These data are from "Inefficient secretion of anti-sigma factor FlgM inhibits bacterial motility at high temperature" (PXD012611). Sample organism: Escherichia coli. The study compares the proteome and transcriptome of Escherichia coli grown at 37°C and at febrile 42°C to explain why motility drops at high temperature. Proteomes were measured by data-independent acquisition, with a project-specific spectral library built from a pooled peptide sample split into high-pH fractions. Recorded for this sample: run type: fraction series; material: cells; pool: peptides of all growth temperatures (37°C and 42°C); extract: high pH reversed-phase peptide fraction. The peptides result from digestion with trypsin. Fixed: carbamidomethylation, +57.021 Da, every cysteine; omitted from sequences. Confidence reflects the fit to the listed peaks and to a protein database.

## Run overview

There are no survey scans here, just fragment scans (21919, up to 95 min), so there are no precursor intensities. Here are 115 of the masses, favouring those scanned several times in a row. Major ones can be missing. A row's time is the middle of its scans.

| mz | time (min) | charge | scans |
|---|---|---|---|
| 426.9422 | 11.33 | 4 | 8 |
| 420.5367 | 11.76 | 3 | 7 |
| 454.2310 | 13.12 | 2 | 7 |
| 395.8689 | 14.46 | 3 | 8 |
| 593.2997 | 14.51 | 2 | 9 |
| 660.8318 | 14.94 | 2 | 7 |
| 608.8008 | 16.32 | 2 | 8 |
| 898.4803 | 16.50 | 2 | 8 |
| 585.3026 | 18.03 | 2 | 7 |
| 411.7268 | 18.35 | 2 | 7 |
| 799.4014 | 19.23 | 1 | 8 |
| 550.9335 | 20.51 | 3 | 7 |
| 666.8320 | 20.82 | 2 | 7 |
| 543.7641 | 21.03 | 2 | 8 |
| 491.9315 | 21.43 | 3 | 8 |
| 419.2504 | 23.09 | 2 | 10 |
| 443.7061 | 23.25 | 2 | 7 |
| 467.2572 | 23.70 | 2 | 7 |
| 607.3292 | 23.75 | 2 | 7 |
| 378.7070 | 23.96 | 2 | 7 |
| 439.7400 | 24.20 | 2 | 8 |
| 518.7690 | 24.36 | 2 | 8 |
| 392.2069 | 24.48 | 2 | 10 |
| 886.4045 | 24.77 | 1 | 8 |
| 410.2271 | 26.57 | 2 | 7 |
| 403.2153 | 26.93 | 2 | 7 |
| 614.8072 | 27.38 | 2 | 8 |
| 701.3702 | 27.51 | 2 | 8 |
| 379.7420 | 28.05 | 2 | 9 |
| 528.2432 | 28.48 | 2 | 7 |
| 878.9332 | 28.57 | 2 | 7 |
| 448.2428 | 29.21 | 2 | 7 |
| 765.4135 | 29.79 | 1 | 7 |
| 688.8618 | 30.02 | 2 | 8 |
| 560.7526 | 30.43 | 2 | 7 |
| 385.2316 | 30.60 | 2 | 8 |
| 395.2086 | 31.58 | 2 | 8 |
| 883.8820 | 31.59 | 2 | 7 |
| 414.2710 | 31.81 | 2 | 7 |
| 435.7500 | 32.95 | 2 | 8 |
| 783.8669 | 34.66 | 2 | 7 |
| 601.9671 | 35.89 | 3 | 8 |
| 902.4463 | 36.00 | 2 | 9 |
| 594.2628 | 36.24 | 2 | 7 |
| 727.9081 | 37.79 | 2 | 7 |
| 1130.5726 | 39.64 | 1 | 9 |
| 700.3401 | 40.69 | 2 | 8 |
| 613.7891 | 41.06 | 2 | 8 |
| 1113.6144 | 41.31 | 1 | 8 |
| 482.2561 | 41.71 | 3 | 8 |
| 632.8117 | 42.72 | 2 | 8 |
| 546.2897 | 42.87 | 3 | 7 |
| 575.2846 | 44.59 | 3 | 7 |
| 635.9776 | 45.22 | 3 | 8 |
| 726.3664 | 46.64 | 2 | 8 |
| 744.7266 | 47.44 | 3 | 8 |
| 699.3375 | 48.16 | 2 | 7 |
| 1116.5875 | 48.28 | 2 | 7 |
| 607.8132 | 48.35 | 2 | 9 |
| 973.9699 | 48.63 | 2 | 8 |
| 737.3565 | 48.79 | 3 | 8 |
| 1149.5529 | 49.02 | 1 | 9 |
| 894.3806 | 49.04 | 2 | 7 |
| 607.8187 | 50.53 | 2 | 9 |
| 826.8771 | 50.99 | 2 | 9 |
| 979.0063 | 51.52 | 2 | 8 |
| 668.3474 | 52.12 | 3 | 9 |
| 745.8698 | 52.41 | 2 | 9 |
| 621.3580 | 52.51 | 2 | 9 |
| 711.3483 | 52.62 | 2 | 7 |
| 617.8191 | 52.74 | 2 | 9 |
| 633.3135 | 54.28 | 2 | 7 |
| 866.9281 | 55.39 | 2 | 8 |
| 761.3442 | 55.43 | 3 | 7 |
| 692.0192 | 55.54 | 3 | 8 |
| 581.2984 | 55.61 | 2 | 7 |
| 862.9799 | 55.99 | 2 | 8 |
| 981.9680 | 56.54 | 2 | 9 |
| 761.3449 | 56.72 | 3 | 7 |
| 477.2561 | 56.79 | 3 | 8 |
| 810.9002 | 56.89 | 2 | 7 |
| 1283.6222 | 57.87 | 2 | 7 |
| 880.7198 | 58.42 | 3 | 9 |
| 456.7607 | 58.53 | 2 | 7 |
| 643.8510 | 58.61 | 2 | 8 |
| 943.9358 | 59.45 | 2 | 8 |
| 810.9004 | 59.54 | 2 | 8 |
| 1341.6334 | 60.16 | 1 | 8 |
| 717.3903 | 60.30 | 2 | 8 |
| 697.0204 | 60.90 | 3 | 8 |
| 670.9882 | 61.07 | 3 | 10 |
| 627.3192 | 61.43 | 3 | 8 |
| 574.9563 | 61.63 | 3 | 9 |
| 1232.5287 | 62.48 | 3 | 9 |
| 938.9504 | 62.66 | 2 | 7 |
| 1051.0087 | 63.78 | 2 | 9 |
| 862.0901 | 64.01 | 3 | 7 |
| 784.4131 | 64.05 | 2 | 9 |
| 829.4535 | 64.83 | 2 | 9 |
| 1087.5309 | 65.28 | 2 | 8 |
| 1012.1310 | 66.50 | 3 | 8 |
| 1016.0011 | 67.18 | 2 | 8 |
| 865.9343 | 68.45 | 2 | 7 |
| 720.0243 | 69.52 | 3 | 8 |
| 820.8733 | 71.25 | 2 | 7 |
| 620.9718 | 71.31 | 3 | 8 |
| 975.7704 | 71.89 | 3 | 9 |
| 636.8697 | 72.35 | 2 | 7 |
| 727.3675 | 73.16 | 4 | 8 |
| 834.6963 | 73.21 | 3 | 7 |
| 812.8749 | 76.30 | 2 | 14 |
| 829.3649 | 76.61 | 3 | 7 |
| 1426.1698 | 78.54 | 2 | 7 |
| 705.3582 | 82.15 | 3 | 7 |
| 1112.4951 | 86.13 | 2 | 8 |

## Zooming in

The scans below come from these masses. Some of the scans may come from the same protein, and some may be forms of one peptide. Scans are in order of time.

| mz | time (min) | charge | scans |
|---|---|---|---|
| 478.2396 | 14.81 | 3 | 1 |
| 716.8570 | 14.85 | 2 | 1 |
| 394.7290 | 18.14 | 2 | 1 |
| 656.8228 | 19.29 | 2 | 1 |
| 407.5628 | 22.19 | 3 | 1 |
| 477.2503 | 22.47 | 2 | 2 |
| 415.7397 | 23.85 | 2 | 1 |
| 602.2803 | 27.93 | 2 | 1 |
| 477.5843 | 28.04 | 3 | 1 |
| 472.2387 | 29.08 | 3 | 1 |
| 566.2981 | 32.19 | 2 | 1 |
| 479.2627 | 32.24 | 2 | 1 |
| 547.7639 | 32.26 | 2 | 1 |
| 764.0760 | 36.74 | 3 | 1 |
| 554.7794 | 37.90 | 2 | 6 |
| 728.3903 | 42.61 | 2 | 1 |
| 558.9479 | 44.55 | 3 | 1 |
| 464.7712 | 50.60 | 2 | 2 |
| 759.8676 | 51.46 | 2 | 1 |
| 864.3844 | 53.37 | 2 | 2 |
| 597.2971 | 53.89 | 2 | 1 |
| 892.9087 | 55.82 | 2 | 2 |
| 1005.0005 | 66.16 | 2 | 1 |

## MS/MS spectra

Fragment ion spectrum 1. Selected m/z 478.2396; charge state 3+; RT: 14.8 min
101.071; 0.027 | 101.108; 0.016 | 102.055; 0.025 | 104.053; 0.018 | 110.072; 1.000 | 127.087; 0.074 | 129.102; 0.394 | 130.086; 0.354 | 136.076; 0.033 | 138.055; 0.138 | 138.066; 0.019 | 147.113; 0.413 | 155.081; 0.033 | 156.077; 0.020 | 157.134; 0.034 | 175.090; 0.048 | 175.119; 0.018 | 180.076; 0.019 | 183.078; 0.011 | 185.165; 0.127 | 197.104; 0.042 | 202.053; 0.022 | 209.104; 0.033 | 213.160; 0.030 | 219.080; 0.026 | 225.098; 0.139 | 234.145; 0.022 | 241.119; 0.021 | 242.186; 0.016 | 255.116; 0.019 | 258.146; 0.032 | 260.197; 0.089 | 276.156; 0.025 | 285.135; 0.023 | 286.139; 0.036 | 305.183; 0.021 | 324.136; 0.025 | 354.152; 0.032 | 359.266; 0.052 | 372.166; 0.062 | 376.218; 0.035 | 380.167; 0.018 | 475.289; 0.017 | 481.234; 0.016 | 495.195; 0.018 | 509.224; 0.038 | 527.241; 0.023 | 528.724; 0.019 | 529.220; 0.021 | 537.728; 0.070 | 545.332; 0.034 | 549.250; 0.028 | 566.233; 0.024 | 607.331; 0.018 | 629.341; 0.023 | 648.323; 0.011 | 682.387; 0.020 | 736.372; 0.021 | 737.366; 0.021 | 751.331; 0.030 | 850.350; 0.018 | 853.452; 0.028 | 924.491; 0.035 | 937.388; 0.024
Proposed sequence: HSFHAGNHADVLK (confidence 99%)
Source protein: Ribosomal RNA large subunit methyltransferase J (rlmJ, P37634)
Peak annotations:
147.113 y1+
260.197 y2+
359.266 y3+
545.332 y5+
682.387 y6+
853.452 y8+
924.491 y9+
648.323 y12++
225.098 b2+
372.166 b3+
509.224 b4+
255.116 b4++
751.331 b7+
537.728 b10++
129.102 y1-H2O+
130.086 y1-NH3+
242.186 y2-H2O+
354.152 b3-H2O+
528.724 b10-H2O++
529.220 b10-NH3++
197.104 a2+
481.234 a4+
185.165 internal VL-CO
209.104 internal HA
213.160 internal VL
285.135 internal FH
286.139 internal ADV
380.167 internal HAGN
101.108 K immonium
110.072 H immonium

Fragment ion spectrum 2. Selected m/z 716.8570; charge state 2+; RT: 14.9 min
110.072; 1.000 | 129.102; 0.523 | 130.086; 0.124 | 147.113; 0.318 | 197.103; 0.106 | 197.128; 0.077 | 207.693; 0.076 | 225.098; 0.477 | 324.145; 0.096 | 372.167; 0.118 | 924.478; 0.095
Same neutral mass as scan 1, at another charge and at about the same time. The peaks in common include that scan's b2+, b3+, y1+ and y9+.
Proposed sequence: HSFHAGNHADVLK (confidence 90%)
Source protein: Ribosomal RNA large subunit methyltransferase J (rlmJ, P37634)
Peak annotations:
147.113 y1+
924.478 y9+
225.098 b2+
372.167 b3+
129.102 y1-H2O+
130.086 y1-NH3+
197.103 a2+
110.072 H immonium

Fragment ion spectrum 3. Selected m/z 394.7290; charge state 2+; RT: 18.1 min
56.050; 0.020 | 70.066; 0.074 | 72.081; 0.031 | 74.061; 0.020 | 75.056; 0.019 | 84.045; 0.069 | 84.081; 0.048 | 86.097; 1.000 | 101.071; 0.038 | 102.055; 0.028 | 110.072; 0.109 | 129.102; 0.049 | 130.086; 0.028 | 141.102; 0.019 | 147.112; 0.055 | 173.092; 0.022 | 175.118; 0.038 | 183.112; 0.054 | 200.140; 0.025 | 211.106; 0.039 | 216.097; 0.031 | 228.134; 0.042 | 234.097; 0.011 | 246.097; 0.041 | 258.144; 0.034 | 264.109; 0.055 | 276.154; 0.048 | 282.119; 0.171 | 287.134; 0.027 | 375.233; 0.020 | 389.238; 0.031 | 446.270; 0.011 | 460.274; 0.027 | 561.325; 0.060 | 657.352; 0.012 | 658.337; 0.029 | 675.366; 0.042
Proposed sequence: LNTALEK (confidence 99%)
Source protein: Putative ABC transporter arginine-binding protein 2 (artI, P30859)
Peak annotations:
147.112 y1+
276.154 y2+
389.238 y3+
460.274 y4+
561.325 y5+
675.366 y6+
228.134 b2+
129.102 y1-H2O+
130.086 y1-NH3+
258.144 y2-H2O+
657.352 y6-H2O+
658.337 y6-NH3+
211.106 b2-NH3+
200.140 a2+
173.092 internal TA
216.097 internal NT
287.134 internal NTA
74.061 T immonium
84.045 E-H2O immonium
84.081 K-NH3 immonium
86.097 L/I immonium
102.055 E immonium

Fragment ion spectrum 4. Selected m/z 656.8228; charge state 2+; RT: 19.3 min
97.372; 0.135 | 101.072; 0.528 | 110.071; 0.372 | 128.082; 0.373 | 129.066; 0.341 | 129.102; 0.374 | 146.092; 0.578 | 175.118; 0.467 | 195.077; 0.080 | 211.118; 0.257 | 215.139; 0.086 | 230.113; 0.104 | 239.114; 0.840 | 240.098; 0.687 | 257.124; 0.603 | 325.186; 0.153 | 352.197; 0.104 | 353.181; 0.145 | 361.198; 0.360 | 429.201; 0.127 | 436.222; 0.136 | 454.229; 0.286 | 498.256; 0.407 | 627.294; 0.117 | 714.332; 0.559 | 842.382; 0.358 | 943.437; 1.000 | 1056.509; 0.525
Proposed sequence: QQITQSEHWR (confidence 99%)
Source protein: DNA recombination protein RmuC (rmuC, P0AG72)
Peak annotations:
175.118 y1+
361.198 y2+
498.256 y3+
627.294 y4+
714.332 y5+
842.382 y6+
943.437 y7+
1056.509 y8+
257.124 b2+
239.114 b2-H2O+
240.098 b2-NH3+
352.197 b3-H2O+
353.181 b3-NH3+
454.229 b4-NH3+
101.072 a1+
215.139 internal IT
230.113 internal TQ
110.071 H immonium

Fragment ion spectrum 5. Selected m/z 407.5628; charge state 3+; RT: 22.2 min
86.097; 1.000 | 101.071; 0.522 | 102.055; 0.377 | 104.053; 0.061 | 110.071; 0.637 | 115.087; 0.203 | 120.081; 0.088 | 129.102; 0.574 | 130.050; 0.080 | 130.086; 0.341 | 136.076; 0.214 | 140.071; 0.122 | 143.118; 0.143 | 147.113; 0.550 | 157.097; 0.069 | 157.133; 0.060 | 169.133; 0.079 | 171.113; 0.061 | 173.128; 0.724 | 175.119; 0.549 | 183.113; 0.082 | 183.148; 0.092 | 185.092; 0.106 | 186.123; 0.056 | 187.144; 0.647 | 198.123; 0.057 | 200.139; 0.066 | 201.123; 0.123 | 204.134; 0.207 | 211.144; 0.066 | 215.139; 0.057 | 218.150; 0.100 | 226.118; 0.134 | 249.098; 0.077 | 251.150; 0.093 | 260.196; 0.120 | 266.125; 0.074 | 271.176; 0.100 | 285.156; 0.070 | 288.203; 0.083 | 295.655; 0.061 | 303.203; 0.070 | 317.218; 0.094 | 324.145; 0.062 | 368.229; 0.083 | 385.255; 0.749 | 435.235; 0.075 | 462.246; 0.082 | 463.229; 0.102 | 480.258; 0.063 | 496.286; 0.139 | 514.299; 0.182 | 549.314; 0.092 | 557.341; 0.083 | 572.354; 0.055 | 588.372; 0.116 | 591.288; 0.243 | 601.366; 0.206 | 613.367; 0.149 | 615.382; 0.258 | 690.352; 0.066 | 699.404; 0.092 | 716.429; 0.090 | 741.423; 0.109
Proposed sequence: QTLHQVEPLR (confidence 99%)
Source protein: Phenylacetic acid degradation protein PaaY (paaY, P77181)
Peak annotations:
175.119 y1+
288.203 y2+
385.255 y3+
514.299 y4+
613.367 y5+
741.423 y6+
496.286 y8++
480.258 b4+
271.176 y2-NH3+
368.229 y3-NH3+
462.246 b4-H2O+
463.229 b4-NH3+
591.288 b5-NH3+
295.655 b5-H2O++
690.352 b6-NH3+
101.071 a1+
183.148 internal PL-CO
187.144 internal TL-CO
211.144 internal PL
215.139 internal TL
251.150 internal LH
266.125 internal HQ
86.097 L/I immonium
102.055 E immonium
110.071 H immonium

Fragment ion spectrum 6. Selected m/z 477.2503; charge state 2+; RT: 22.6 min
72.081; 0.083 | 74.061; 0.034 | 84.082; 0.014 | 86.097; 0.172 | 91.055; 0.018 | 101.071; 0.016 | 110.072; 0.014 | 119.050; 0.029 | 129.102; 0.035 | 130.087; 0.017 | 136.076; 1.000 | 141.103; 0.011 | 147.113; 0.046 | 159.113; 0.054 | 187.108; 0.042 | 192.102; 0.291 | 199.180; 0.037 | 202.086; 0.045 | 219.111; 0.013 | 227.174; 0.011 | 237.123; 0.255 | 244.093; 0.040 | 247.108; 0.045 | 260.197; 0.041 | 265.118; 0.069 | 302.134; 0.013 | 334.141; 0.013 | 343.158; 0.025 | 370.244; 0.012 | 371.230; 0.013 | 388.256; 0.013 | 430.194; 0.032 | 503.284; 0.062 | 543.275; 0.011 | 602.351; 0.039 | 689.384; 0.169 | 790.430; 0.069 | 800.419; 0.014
Proposed sequence: YTSVDQLK (confidence 99%)
Source protein: Putative ABC transporter arginine-binding protein 2 (artI, P30859)
Peak annotations:
147.113 y1+
260.197 y2+
388.256 y3+
503.284 y4+
602.351 y5+
689.384 y6+
790.430 y7+
265.118 b2+
129.102 y1-H2O+
130.087 y1-NH3+
370.244 y3-H2O+
371.230 y3-NH3+
247.108 b2-H2O+
334.141 b3-H2O+
237.123 a2+
159.113 internal SV-CO
187.108 internal SV
244.093 internal DQ
302.134 internal SVD
430.194 internal SVDQ
72.081 V immonium
74.061 T immonium
84.082 K-NH3 immonium
86.097 L/I immonium
101.071 Q immonium
136.076 Y immonium

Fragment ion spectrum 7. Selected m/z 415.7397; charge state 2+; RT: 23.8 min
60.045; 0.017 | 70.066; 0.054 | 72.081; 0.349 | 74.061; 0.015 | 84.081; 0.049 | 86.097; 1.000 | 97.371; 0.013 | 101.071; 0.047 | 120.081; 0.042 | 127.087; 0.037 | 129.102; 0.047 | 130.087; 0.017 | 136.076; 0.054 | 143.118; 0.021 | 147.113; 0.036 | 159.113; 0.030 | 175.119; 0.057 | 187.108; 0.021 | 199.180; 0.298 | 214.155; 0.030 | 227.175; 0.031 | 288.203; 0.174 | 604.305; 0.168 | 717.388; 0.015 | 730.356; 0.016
Proposed sequence: LISNDLR (confidence 98%)
Source protein: UPF0098 protein YbhB (ybhB, P12994)
Peak annotations:
175.119 y1+
288.203 y2+
604.305 y5+
717.388 y6+
227.175 b2+
199.180 a2+
60.045 S immonium
86.097 L/I immonium

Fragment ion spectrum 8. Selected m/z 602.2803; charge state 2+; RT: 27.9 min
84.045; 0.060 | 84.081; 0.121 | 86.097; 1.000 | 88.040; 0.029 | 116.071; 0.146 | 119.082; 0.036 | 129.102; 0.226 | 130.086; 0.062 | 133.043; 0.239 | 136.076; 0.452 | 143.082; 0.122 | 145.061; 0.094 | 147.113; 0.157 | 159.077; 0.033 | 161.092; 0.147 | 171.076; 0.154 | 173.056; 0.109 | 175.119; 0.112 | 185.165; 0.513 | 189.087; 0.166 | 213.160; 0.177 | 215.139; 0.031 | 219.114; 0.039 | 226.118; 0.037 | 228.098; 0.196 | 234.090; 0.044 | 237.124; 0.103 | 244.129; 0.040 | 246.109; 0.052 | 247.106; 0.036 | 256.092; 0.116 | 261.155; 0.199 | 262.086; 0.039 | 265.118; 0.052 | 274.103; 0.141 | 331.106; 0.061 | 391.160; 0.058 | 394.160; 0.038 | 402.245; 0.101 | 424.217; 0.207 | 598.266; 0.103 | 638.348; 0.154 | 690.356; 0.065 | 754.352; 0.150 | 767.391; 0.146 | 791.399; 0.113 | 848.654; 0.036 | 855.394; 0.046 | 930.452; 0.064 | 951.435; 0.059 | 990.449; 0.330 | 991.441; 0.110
Proposed sequence: DGTYETIYNK (confidence 99%)
Source protein: Putative ABC transporter arginine-binding protein 2 (artI, P30859)
Peak annotations:
147.113 y1+
261.155 y2+
424.217 y3+
638.348 y5+
767.391 y6+
930.452 y7+
173.056 b2+
274.103 b3+
129.102 y1-H2O+
130.086 y1-NH3+
244.129 y2-NH3+
256.092 b3-H2O+
88.040 a1+
145.061 a2+
246.109 a3+
159.077 internal GT
215.139 internal TI
237.124 internal TY-CO
247.106 internal TY-H2O
265.118 internal TY
394.160 internal TYE
84.045 E-H2O immonium
84.081 K-NH3 immonium
86.097 L/I immonium
136.076 Y immonium

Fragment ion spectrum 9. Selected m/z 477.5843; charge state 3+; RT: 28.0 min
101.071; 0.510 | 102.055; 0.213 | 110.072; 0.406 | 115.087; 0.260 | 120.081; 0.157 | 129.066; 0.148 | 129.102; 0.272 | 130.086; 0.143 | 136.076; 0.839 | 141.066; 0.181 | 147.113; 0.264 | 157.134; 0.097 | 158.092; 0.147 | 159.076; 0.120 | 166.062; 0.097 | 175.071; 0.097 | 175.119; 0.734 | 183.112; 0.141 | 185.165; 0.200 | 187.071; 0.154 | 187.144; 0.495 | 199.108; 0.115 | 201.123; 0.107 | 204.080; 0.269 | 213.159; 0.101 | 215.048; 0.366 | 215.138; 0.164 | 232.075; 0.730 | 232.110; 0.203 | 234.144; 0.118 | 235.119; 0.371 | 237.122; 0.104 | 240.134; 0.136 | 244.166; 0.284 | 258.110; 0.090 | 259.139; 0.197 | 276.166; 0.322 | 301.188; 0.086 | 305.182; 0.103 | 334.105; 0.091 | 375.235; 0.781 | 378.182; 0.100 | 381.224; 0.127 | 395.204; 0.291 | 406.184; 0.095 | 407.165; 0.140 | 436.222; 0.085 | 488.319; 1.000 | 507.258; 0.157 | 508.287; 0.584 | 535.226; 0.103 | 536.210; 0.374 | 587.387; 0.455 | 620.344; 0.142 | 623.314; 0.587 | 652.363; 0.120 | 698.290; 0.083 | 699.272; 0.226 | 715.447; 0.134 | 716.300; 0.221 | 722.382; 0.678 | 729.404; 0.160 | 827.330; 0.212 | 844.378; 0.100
Proposed sequence: QGTHEYQVLVTR (confidence 99%)
Source protein: Phenylacetic acid degradation protein PaaY (paaY, P77181)
Peak annotations:
175.119 y1+
276.166 y2+
375.235 y3+
488.319 y4+
587.387 y5+
715.447 y6+
716.300 b6+
406.184 b4-H2O+
407.165 b4-NH3+
535.226 b5-H2O+
536.210 b5-NH3+
698.290 b6-H2O+
699.272 b6-NH3+
827.330 b7-NH3+
101.071 a1+
158.092 a2+
259.139 a3+
141.066 internal GT-H2O
159.076 internal GT
183.112 internal VT-H2O
185.165 internal VL-CO
201.123 internal VT
213.159 internal VL
102.055 E immonium
110.072 H immonium
136.076 Y immonium
Probable second peptide in the scan: ACVDIGYR [z=2] - b2+ 232.075, y3+ 395.204, y4+ 508.287, y5+ 623.314, y6+ 722.382

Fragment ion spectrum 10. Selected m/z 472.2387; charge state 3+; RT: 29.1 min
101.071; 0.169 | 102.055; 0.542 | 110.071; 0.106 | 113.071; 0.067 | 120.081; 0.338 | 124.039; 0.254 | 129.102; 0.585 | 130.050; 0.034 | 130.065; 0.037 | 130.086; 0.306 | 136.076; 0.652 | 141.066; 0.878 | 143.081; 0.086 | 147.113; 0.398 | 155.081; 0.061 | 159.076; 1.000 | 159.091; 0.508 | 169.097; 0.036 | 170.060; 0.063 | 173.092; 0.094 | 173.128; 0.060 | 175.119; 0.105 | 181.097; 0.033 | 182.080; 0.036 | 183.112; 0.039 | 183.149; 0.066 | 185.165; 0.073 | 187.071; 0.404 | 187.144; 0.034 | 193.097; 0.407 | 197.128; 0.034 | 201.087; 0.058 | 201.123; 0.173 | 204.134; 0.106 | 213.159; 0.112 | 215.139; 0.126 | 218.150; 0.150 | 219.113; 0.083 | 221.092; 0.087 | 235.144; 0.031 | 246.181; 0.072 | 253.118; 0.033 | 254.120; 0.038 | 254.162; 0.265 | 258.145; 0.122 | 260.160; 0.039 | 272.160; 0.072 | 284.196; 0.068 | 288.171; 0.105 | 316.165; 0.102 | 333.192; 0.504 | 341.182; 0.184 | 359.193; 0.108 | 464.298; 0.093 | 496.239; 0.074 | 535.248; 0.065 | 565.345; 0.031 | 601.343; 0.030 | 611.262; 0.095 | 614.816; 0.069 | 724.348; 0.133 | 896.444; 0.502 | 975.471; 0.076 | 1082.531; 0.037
Proposed sequence: GEPRPLTESDWK (confidence 90%)
Source protein: Glutathione synthetase (gshB, P58578)
Peak annotations:
147.113 y1+
333.192 y2+
535.248 y4+
975.471 y8+
614.816 y10++
187.071 b2+
1082.531 b10+
129.102 y1-H2O+
130.086 y1-NH3+
316.165 y2-NH3+
159.076 a2+
464.298 internal PRPL
565.345 internal PRPLT
102.055 E immonium
159.091 W immonium

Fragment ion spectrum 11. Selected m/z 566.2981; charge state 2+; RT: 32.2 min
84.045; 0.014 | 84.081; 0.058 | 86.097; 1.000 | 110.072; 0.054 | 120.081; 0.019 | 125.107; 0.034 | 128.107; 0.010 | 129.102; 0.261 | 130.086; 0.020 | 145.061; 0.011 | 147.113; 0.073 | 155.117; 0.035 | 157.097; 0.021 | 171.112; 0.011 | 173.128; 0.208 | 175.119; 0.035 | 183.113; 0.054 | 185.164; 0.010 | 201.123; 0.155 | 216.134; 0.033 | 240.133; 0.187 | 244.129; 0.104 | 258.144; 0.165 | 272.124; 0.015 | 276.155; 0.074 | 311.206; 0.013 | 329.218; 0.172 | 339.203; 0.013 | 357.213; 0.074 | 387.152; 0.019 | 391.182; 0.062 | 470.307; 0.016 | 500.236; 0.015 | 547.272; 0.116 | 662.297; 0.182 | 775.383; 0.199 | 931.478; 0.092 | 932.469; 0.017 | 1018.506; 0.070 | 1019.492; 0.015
Proposed sequence: LSGVLN(deam)GVDEK (confidence 99%)
Source protein: Glycogen synthase (glgA, P0A6V0)
Peak annotations:
147.113 y1+
276.155 y2+
391.182 y3+
547.272 y5+
662.297 y6+
775.383 y7+
931.478 y9+
1018.506 y10+
201.123 b2+
258.144 b3+
357.213 b4+
129.102 y1-H2O+
130.086 y1-NH3+
183.113 b2-H2O+
240.133 b3-H2O+
339.203 b4-H2O+
173.128 a2+
329.218 a4+
145.061 internal SG
157.097 internal GV
244.129 internal SGV
272.124 internal N(deam)GV
387.152 internal N(deam)GVD
84.045 E-H2O immonium
84.081 K-NH3 immonium
86.097 L/I immonium

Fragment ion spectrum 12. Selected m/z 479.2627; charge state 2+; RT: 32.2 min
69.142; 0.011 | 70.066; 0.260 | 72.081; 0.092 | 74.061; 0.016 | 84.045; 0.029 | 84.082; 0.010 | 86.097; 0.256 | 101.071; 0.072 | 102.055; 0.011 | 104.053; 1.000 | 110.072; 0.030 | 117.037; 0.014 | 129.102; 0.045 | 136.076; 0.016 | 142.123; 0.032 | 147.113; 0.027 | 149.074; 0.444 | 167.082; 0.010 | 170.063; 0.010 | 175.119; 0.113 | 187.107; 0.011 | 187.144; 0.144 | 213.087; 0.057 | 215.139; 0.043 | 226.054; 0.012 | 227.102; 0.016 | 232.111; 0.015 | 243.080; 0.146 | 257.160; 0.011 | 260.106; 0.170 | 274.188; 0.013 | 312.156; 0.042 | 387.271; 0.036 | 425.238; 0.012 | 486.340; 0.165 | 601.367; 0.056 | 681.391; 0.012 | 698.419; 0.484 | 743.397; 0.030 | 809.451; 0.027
Proposed sequence: MQPDVIVR (confidence 99%)
Source protein: DNA recombination protein RmuC (rmuC, P0AG72)
Peak annotations:
175.119 y1+
274.188 y2+
387.271 y3+
486.340 y4+
601.367 y5+
698.419 y6+
260.106 b2+
257.160 y2-NH3+
681.391 y6-NH3+
809.451 y7-NH3+
243.080 b2-NH3+
232.111 a2+
213.087 internal PD
312.156 internal PDV
425.238 internal PDVI
70.066 P immonium
72.081 V immonium
84.045 Q-NH3 immonium
86.097 L/I immonium
101.071 Q immonium
104.053 M immonium

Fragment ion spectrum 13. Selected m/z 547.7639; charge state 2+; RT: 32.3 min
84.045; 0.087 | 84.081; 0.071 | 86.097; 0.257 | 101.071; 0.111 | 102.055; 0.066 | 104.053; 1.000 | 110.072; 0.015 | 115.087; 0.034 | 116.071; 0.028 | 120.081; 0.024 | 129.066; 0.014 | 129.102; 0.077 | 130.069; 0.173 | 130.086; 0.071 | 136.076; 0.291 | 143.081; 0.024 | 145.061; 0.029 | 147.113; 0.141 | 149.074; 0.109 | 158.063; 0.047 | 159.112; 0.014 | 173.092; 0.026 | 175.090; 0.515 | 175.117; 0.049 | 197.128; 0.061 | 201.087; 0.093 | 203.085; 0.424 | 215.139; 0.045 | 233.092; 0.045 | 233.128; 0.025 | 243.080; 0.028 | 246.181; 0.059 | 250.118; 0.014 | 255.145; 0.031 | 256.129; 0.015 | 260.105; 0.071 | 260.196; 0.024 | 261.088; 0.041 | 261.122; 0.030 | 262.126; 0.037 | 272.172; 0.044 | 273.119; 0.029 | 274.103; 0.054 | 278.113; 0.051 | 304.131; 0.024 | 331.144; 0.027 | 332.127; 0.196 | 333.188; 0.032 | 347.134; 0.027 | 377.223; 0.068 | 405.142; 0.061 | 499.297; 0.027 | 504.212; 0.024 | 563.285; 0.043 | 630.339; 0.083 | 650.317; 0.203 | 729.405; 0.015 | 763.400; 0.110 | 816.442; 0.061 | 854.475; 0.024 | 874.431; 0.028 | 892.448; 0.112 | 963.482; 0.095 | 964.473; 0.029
Proposed sequence: MAEISGEMVK (confidence 99%)
Source protein: Uncharacterized protein YkgE (ykgE, P77252)
Peak annotations:
147.113 y1+
246.181 y2+
377.223 y3+
563.285 y5+
650.317 y6+
763.400 y7+
892.448 y8+
963.482 y9+
203.085 b2+
332.127 b3+
129.102 y1-H2O+
130.086 y1-NH3+
874.431 y8-H2O+
175.090 a2+
304.131 a3+
145.061 internal SG
173.092 internal AE-CO
201.087 internal AE
243.080 internal EM-H2O
261.088 internal EM
274.103 internal SGE
405.142 internal SGEM
84.045 E-H2O immonium
84.081 K-NH3 immonium
86.097 L/I immonium
102.055 E immonium
104.053 M immonium

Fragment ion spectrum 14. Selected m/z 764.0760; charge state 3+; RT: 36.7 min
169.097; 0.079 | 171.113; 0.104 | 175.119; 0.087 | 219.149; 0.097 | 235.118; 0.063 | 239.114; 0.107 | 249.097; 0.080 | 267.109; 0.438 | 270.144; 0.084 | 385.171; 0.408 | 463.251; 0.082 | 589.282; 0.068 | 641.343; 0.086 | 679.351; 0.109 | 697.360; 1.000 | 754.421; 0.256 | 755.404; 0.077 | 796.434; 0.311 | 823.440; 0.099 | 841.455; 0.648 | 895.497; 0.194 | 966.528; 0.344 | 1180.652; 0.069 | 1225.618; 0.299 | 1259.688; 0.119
Proposed sequence: RLENQLSPATDVAVVPHSSAAK (confidence 90%)
Source protein: Lipopolysaccharide assembly protein A (lapA, P0ACV4)
Peak annotations:
463.251 y5+
697.360 y7+
796.434 y8+
895.497 y9+
966.528 y10+
1180.652 y12+
641.343 b5+
754.421 b6+
841.455 b7+
1225.618 b11+
679.351 y7-H2O+
823.440 b7-H2O+
169.097 internal PA
171.113 internal VA
235.118 internal PH
270.144 internal PAT
385.171 internal PATD

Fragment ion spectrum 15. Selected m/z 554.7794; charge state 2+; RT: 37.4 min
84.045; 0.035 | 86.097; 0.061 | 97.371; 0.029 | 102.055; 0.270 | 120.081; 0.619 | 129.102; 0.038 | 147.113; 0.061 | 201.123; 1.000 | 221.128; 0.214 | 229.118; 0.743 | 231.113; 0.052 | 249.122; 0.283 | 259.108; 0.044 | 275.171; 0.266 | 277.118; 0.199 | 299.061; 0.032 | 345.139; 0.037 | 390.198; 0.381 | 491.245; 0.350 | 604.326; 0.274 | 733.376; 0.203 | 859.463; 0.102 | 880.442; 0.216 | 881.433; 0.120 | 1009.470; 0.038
Proposed sequence: EVILM(ox)ADSSK (confidence 60%)
Source protein: Glucitol operon repressor (srlR, P15082), if the peptide is right
Peak annotations:
147.113 y1+
880.442 y8+
229.118 b2+
129.102 y1-H2O+
102.055 a1+
201.123 a2+
84.045 E-H2O immonium
86.097 L/I immonium

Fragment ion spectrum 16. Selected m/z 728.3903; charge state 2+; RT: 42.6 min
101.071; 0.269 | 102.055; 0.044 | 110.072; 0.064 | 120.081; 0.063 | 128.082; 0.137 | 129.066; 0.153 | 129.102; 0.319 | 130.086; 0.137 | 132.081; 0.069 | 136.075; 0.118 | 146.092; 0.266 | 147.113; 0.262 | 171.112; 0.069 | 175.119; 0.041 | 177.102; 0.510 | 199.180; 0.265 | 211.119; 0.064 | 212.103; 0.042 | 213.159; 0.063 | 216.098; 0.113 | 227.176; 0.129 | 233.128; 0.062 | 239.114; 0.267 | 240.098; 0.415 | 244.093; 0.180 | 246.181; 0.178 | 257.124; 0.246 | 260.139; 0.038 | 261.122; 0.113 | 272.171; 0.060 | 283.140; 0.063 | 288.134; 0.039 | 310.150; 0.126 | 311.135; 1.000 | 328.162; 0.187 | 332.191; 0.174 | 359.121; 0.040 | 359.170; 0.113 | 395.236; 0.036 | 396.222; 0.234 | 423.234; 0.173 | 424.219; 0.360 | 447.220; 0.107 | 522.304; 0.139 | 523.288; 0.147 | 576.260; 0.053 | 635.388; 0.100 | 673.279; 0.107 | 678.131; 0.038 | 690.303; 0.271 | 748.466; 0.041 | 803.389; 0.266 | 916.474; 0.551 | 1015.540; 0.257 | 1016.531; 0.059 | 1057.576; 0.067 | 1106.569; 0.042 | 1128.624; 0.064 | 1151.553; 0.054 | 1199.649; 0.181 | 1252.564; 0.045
Proposed sequence: QQALVLINEDNAK (confidence 99%)
Source protein: UDP-N-acetylenolpyruvoylglucosamine reductase (murB, P08373)
Peak annotations:
147.113 y1+
332.191 y3+
447.220 y4+
576.260 y5+
690.303 y6+
803.389 y7+
916.474 y8+
1015.540 y9+
1128.624 y10+
1199.649 y11+
257.124 b2+
328.162 b3+
129.102 y1-H2O+
130.086 y1-NH3+
673.279 y6-NH3+
239.114 b2-H2O+
240.098 b2-NH3+
310.150 b3-H2O+
311.135 b3-NH3+
423.234 b4-H2O+
424.219 b4-NH3+
522.304 b5-H2O+
523.288 b5-NH3+
635.388 b6-H2O+
748.466 b7-H2O+
101.071 a1+
199.180 internal LI-CO
213.159 internal LV
216.098 internal NE-CO
227.176 internal LI
244.093 internal NE
359.121 internal NED
102.055 E immonium

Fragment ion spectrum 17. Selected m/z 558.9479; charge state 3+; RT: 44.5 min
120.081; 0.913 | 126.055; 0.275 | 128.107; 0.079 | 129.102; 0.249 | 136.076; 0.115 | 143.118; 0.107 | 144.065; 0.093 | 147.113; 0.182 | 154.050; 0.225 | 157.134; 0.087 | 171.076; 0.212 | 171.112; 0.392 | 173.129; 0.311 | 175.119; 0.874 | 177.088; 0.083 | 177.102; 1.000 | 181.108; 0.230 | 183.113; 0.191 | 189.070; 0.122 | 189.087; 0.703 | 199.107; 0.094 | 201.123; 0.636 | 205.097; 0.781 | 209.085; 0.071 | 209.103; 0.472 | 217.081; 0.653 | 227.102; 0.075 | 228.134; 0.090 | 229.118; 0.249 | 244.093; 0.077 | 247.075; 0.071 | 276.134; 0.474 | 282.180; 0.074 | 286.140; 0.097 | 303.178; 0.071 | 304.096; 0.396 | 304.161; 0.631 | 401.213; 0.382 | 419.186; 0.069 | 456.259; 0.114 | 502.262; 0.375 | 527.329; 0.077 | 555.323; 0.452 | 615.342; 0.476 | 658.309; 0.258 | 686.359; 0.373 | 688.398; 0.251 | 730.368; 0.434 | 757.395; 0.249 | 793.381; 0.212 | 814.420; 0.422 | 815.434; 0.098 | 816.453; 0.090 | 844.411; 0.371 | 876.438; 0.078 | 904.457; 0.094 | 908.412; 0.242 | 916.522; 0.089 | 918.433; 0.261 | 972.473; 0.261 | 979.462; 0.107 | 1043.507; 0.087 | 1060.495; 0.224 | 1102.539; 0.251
Proposed sequence: RVEAVMAGMDITPER (confidence 99%)
Source protein: Putative ABC transporter arginine-binding protein 2 (artI, P30859)
Peak annotations:
175.119 y1+
304.161 y2+
401.213 y3+
502.262 y4+
615.342 y5+
730.368 y6+
918.433 y8+
456.259 b4+
555.323 b5+
686.359 b6+
757.395 b7+
814.420 b8+
1060.495 b10+
120.081 b2-NH3++
527.329 a5+
304.096 internal GMD

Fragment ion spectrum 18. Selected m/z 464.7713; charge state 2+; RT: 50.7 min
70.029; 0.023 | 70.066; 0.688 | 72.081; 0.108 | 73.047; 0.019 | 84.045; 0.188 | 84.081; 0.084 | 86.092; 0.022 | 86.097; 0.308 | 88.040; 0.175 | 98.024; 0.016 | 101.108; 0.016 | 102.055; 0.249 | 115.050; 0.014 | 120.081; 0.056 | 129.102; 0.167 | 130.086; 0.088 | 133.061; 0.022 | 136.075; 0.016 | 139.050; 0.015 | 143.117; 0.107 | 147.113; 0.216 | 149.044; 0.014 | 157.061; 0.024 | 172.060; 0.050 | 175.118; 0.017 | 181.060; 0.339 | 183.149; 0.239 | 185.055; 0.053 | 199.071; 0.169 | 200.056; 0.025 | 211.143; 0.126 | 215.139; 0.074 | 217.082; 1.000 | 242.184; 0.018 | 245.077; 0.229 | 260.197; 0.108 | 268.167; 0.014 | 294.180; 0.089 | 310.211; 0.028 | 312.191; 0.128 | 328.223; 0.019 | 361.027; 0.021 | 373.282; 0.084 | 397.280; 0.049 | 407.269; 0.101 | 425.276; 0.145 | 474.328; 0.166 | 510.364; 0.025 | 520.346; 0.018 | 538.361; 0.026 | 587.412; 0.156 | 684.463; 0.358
Proposed sequence: DEPLTLLK (confidence 99%)
Source protein: Uncharacterized protein YkgE (ykgE, P77252)
Peak annotations:
147.113 y1+
260.197 y2+
373.282 y3+
474.328 y4+
587.412 y5+
684.463 y6+
245.077 b2+
129.102 y1-H2O+
130.086 y1-NH3+
242.184 y2-H2O+
88.040 a1+
217.082 a2+
183.149 internal PL-CO
211.143 internal PL
215.139 internal LT
294.180 internal PLT-H2O
310.211 internal LTL-H2O
312.191 internal PLT
328.223 internal LTL
425.276 internal PLTL
538.361 internal PLTLL
70.066 P immonium
84.045 E-H2O immonium
84.081 K-NH3 immonium
86.097 L/I immonium
101.108 K immonium
102.055 E immonium

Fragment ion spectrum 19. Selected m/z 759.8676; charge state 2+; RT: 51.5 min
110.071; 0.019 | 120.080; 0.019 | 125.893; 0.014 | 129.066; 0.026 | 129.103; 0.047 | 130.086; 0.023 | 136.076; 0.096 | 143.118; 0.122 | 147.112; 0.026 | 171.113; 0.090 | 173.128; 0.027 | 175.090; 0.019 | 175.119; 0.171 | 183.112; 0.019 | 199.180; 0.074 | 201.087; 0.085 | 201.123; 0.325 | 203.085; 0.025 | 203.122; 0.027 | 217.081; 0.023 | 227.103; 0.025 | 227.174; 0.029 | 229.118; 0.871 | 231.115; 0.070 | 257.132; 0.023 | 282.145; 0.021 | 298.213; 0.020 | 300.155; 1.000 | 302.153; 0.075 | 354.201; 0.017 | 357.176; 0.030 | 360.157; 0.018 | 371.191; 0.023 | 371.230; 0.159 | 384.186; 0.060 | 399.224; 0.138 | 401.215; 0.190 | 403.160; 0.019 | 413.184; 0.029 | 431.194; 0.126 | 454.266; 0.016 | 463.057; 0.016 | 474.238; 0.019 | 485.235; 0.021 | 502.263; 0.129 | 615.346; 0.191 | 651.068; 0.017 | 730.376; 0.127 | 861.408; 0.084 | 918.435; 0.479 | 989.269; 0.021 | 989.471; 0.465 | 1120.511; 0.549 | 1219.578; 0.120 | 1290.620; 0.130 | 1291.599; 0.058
Compared with scan 17, this peptide measures about 156.10 Da lighter. Shared peaks include that scan's y1+, y3+, y4+, y5+, y6+ and y8+. Shifted by that mass: scan 17's b4+ to 300.155 (b3+ here), b5+ to 399.224 (b4+ here).
Proposed sequence: VEAVMAGMDITPER (confidence 99%)
Source protein: Putative ABC transporter arginine-binding protein 2 (artI, P30859)
Peak annotations:
175.119 y1+
401.215 y3+
502.263 y4+
615.346 y5+
730.376 y6+
861.408 y7+
918.435 y8+
989.471 y9+
1120.511 y10+
1219.578 y11+
1290.620 y12+
229.118 b2+
300.155 b3+
399.224 b4+
384.186 y3-NH3+
485.235 y4-NH3+
282.145 b3-H2O+
201.123 a2+
371.230 a4+
129.066 internal AG
143.118 internal AV-CO
171.113 internal AV
175.090 internal MA-CO
201.087 internal EA
203.085 internal MA
203.122 internal VM-CO
227.103 internal PE
231.115 internal VM
302.153 internal AVM
360.157 internal MDI
431.194 internal EAVM

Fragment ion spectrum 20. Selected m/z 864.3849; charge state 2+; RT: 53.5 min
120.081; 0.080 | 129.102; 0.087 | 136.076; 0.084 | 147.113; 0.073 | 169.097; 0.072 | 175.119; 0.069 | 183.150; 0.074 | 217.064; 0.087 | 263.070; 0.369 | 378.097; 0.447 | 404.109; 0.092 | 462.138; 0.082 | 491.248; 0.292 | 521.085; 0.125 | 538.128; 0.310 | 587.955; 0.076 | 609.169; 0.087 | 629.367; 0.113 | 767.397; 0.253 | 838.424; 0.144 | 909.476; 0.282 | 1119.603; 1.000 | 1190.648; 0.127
Proposed sequence: M(ox)DDCAPIAAYISQEK (confidence 99%)
Source protein: Protein GlcG (glcG, P0AEQ1)
Peak annotations:
147.113 y1+
491.248 y4+
767.397 y6+
838.424 y7+
909.476 y8+
1119.603 y10+
1190.648 y11+
263.070 b2+
378.097 b3+
538.128 b4+
609.169 b5+
129.102 y1-H2O+
169.097 internal AP
629.367 internal PIAAYI
136.076 Y immonium

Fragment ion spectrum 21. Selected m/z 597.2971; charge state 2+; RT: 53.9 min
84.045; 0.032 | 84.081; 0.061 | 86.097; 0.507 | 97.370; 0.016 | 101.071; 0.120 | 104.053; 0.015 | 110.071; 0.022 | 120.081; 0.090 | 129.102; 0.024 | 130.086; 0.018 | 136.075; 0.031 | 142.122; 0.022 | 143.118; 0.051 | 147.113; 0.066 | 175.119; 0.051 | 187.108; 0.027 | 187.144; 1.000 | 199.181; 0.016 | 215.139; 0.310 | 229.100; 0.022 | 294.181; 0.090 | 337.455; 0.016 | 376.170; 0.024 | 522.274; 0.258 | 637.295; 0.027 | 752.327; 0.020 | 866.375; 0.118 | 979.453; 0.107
Proposed sequence: TLLNDDPMFK (confidence 99%)
Source protein: N-acetylmuramoyl-L-alanine amidase AmiB (amiB, P26365)
Peak annotations:
147.113 y1+
294.181 y2+
522.274 y4+
637.295 y5+
752.327 y6+
866.375 y7+
979.453 y8+
215.139 b2+
129.102 y1-H2O+
130.086 y1-NH3+
187.144 a2+
229.100 internal PM
376.170 internal PMF
84.081 K-NH3 immonium
86.097 L/I immonium
104.053 M immonium
120.081 F immonium

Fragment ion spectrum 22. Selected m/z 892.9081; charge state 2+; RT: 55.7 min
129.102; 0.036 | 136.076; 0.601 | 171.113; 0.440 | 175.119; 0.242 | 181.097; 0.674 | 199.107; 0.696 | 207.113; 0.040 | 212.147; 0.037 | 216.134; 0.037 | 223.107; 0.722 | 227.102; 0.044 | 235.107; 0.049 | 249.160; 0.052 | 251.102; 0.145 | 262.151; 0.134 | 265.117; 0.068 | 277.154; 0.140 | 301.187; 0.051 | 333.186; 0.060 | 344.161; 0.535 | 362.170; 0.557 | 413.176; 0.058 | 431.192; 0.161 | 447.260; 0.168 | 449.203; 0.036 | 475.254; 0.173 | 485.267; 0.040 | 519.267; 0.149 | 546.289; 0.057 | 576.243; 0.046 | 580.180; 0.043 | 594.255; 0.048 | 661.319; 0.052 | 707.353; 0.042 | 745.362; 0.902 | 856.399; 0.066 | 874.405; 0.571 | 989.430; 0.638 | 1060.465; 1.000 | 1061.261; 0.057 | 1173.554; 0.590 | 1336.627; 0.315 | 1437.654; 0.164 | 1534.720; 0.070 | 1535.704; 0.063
Proposed sequence: SYPTYLADEPEWASR (confidence 99%)
Source protein: Uncharacterized protein YkgE (ykgE, P77252)
Peak annotations:
175.119 y1+
262.151 y2+
333.186 y3+
519.267 y4+
745.362 y6+
874.405 y7+
989.430 y8+
1060.465 y9+
1173.554 y10+
1336.627 y11+
1437.654 y12+
1534.720 y13+
251.102 b2+
449.203 b4+
856.399 y7-H2O+
431.192 b4-H2O+
594.255 b5-H2O+
223.107 a2+
171.113 internal PT-CO
181.097 internal PT-H2O
199.107 internal PT
227.102 internal EP
249.160 internal YL-CO
265.117 internal TY
277.154 internal YL
344.161 internal YPT-H2O
362.170 internal YPT
475.254 internal PTYL
546.289 internal PTYLA
661.319 internal PTYLAD
136.076 Y immonium

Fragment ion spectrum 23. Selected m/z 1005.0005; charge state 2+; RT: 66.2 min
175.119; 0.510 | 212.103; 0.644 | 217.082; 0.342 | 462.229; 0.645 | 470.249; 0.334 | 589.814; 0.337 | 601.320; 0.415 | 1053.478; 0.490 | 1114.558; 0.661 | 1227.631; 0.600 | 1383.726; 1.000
Proposed sequence: EGDPNLGVIAETLTEHGTR (confidence 90%)
Source protein: Glutathione synthetase (gshB, P58578)
Peak annotations:
175.119 y1+
470.249 y4+
1114.558 y10+
1227.631 y11+
1383.726 y13+
212.103 internal PN

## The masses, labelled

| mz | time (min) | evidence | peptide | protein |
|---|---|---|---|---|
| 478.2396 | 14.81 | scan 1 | HSFHAGNHADVLK | rlmJ |
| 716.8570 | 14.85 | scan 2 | HSFHAGNHADVLK | rlmJ |
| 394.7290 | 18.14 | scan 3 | LNTALEK | artI |
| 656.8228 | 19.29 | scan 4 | QQITQSEHWR | rmuC |
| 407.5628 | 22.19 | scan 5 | QTLHQVEPLR | paaY |
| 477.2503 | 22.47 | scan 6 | YTSVDQLK | artI |
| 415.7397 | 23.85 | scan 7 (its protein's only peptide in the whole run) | LISNDLR | ybhB (rests on one peptide) |
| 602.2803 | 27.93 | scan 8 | DGTYETIYNK | artI |
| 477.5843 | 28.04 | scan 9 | QGTHEYQVLVTR | paaY |
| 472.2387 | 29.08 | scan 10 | GEPRPLTESDWK | gshB |
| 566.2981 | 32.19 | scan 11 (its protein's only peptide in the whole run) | LSGVLN(deam)GVDEK | glgA (rests on one peptide) |
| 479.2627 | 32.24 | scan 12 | MQPDVIVR | rmuC |
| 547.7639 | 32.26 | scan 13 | MAEISGEMVK | ykgE |
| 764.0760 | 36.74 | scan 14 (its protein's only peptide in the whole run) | RLENQLSPATDVAVVPHSSAAK | lapA (rests on one peptide) |
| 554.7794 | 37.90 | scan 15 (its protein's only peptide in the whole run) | EVILM(ox)ADSSK (uncertain) | srlR, if the peptide is right (rests on one peptide) |
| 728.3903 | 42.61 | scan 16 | QQALVLINEDNAK | murB |
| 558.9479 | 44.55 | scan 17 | RVEAVMAGMDITPER | artI |
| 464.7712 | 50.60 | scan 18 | DEPLTLLK | ykgE |
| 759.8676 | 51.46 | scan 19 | VEAVMAGMDITPER | artI |
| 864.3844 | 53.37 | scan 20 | M(ox)DDCAPIAAYISQEK | glcG |
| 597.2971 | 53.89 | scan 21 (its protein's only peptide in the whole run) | TLLNDDPMFK | amiB (rests on one peptide) |
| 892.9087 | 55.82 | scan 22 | SYPTYLADEPEWASR | ykgE |
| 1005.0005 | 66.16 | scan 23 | EGDPNLGVIAETLTEHGTR | gshB |

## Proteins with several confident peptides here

- Scans 3, 6, 8, 17 and 19: 5 peptides of Putative ABC transporter arginine-binding protein 2 (artI, P30859). These scans cover residues 80-94, 118-125, 220-226 and 230-239 of its 243 residues.
- Scans 4 and 12: 2 peptides of DNA recombination protein RmuC (rmuC, P0AG72). These scans cover residues 50-59 and 239-246 of its 475 residues.
- Scans 5 and 9: 2 peptides of Phenylacetic acid degradation protein PaaY (paaY, P77181). These scans cover residues 154-165 and 168-177 of its 196 residues.
- Scans 10 and 23: 2 peptides of Glutathione synthetase (gshB, P58578). These scans cover residues 175-193 and 242-253 of its 315 residues.
- Scans 13, 18 and 22: 3 peptides of Uncharacterized protein YkgE (ykgE, P77252). These scans cover residues 86-100, 148-155 and 182-191 of its 239 residues.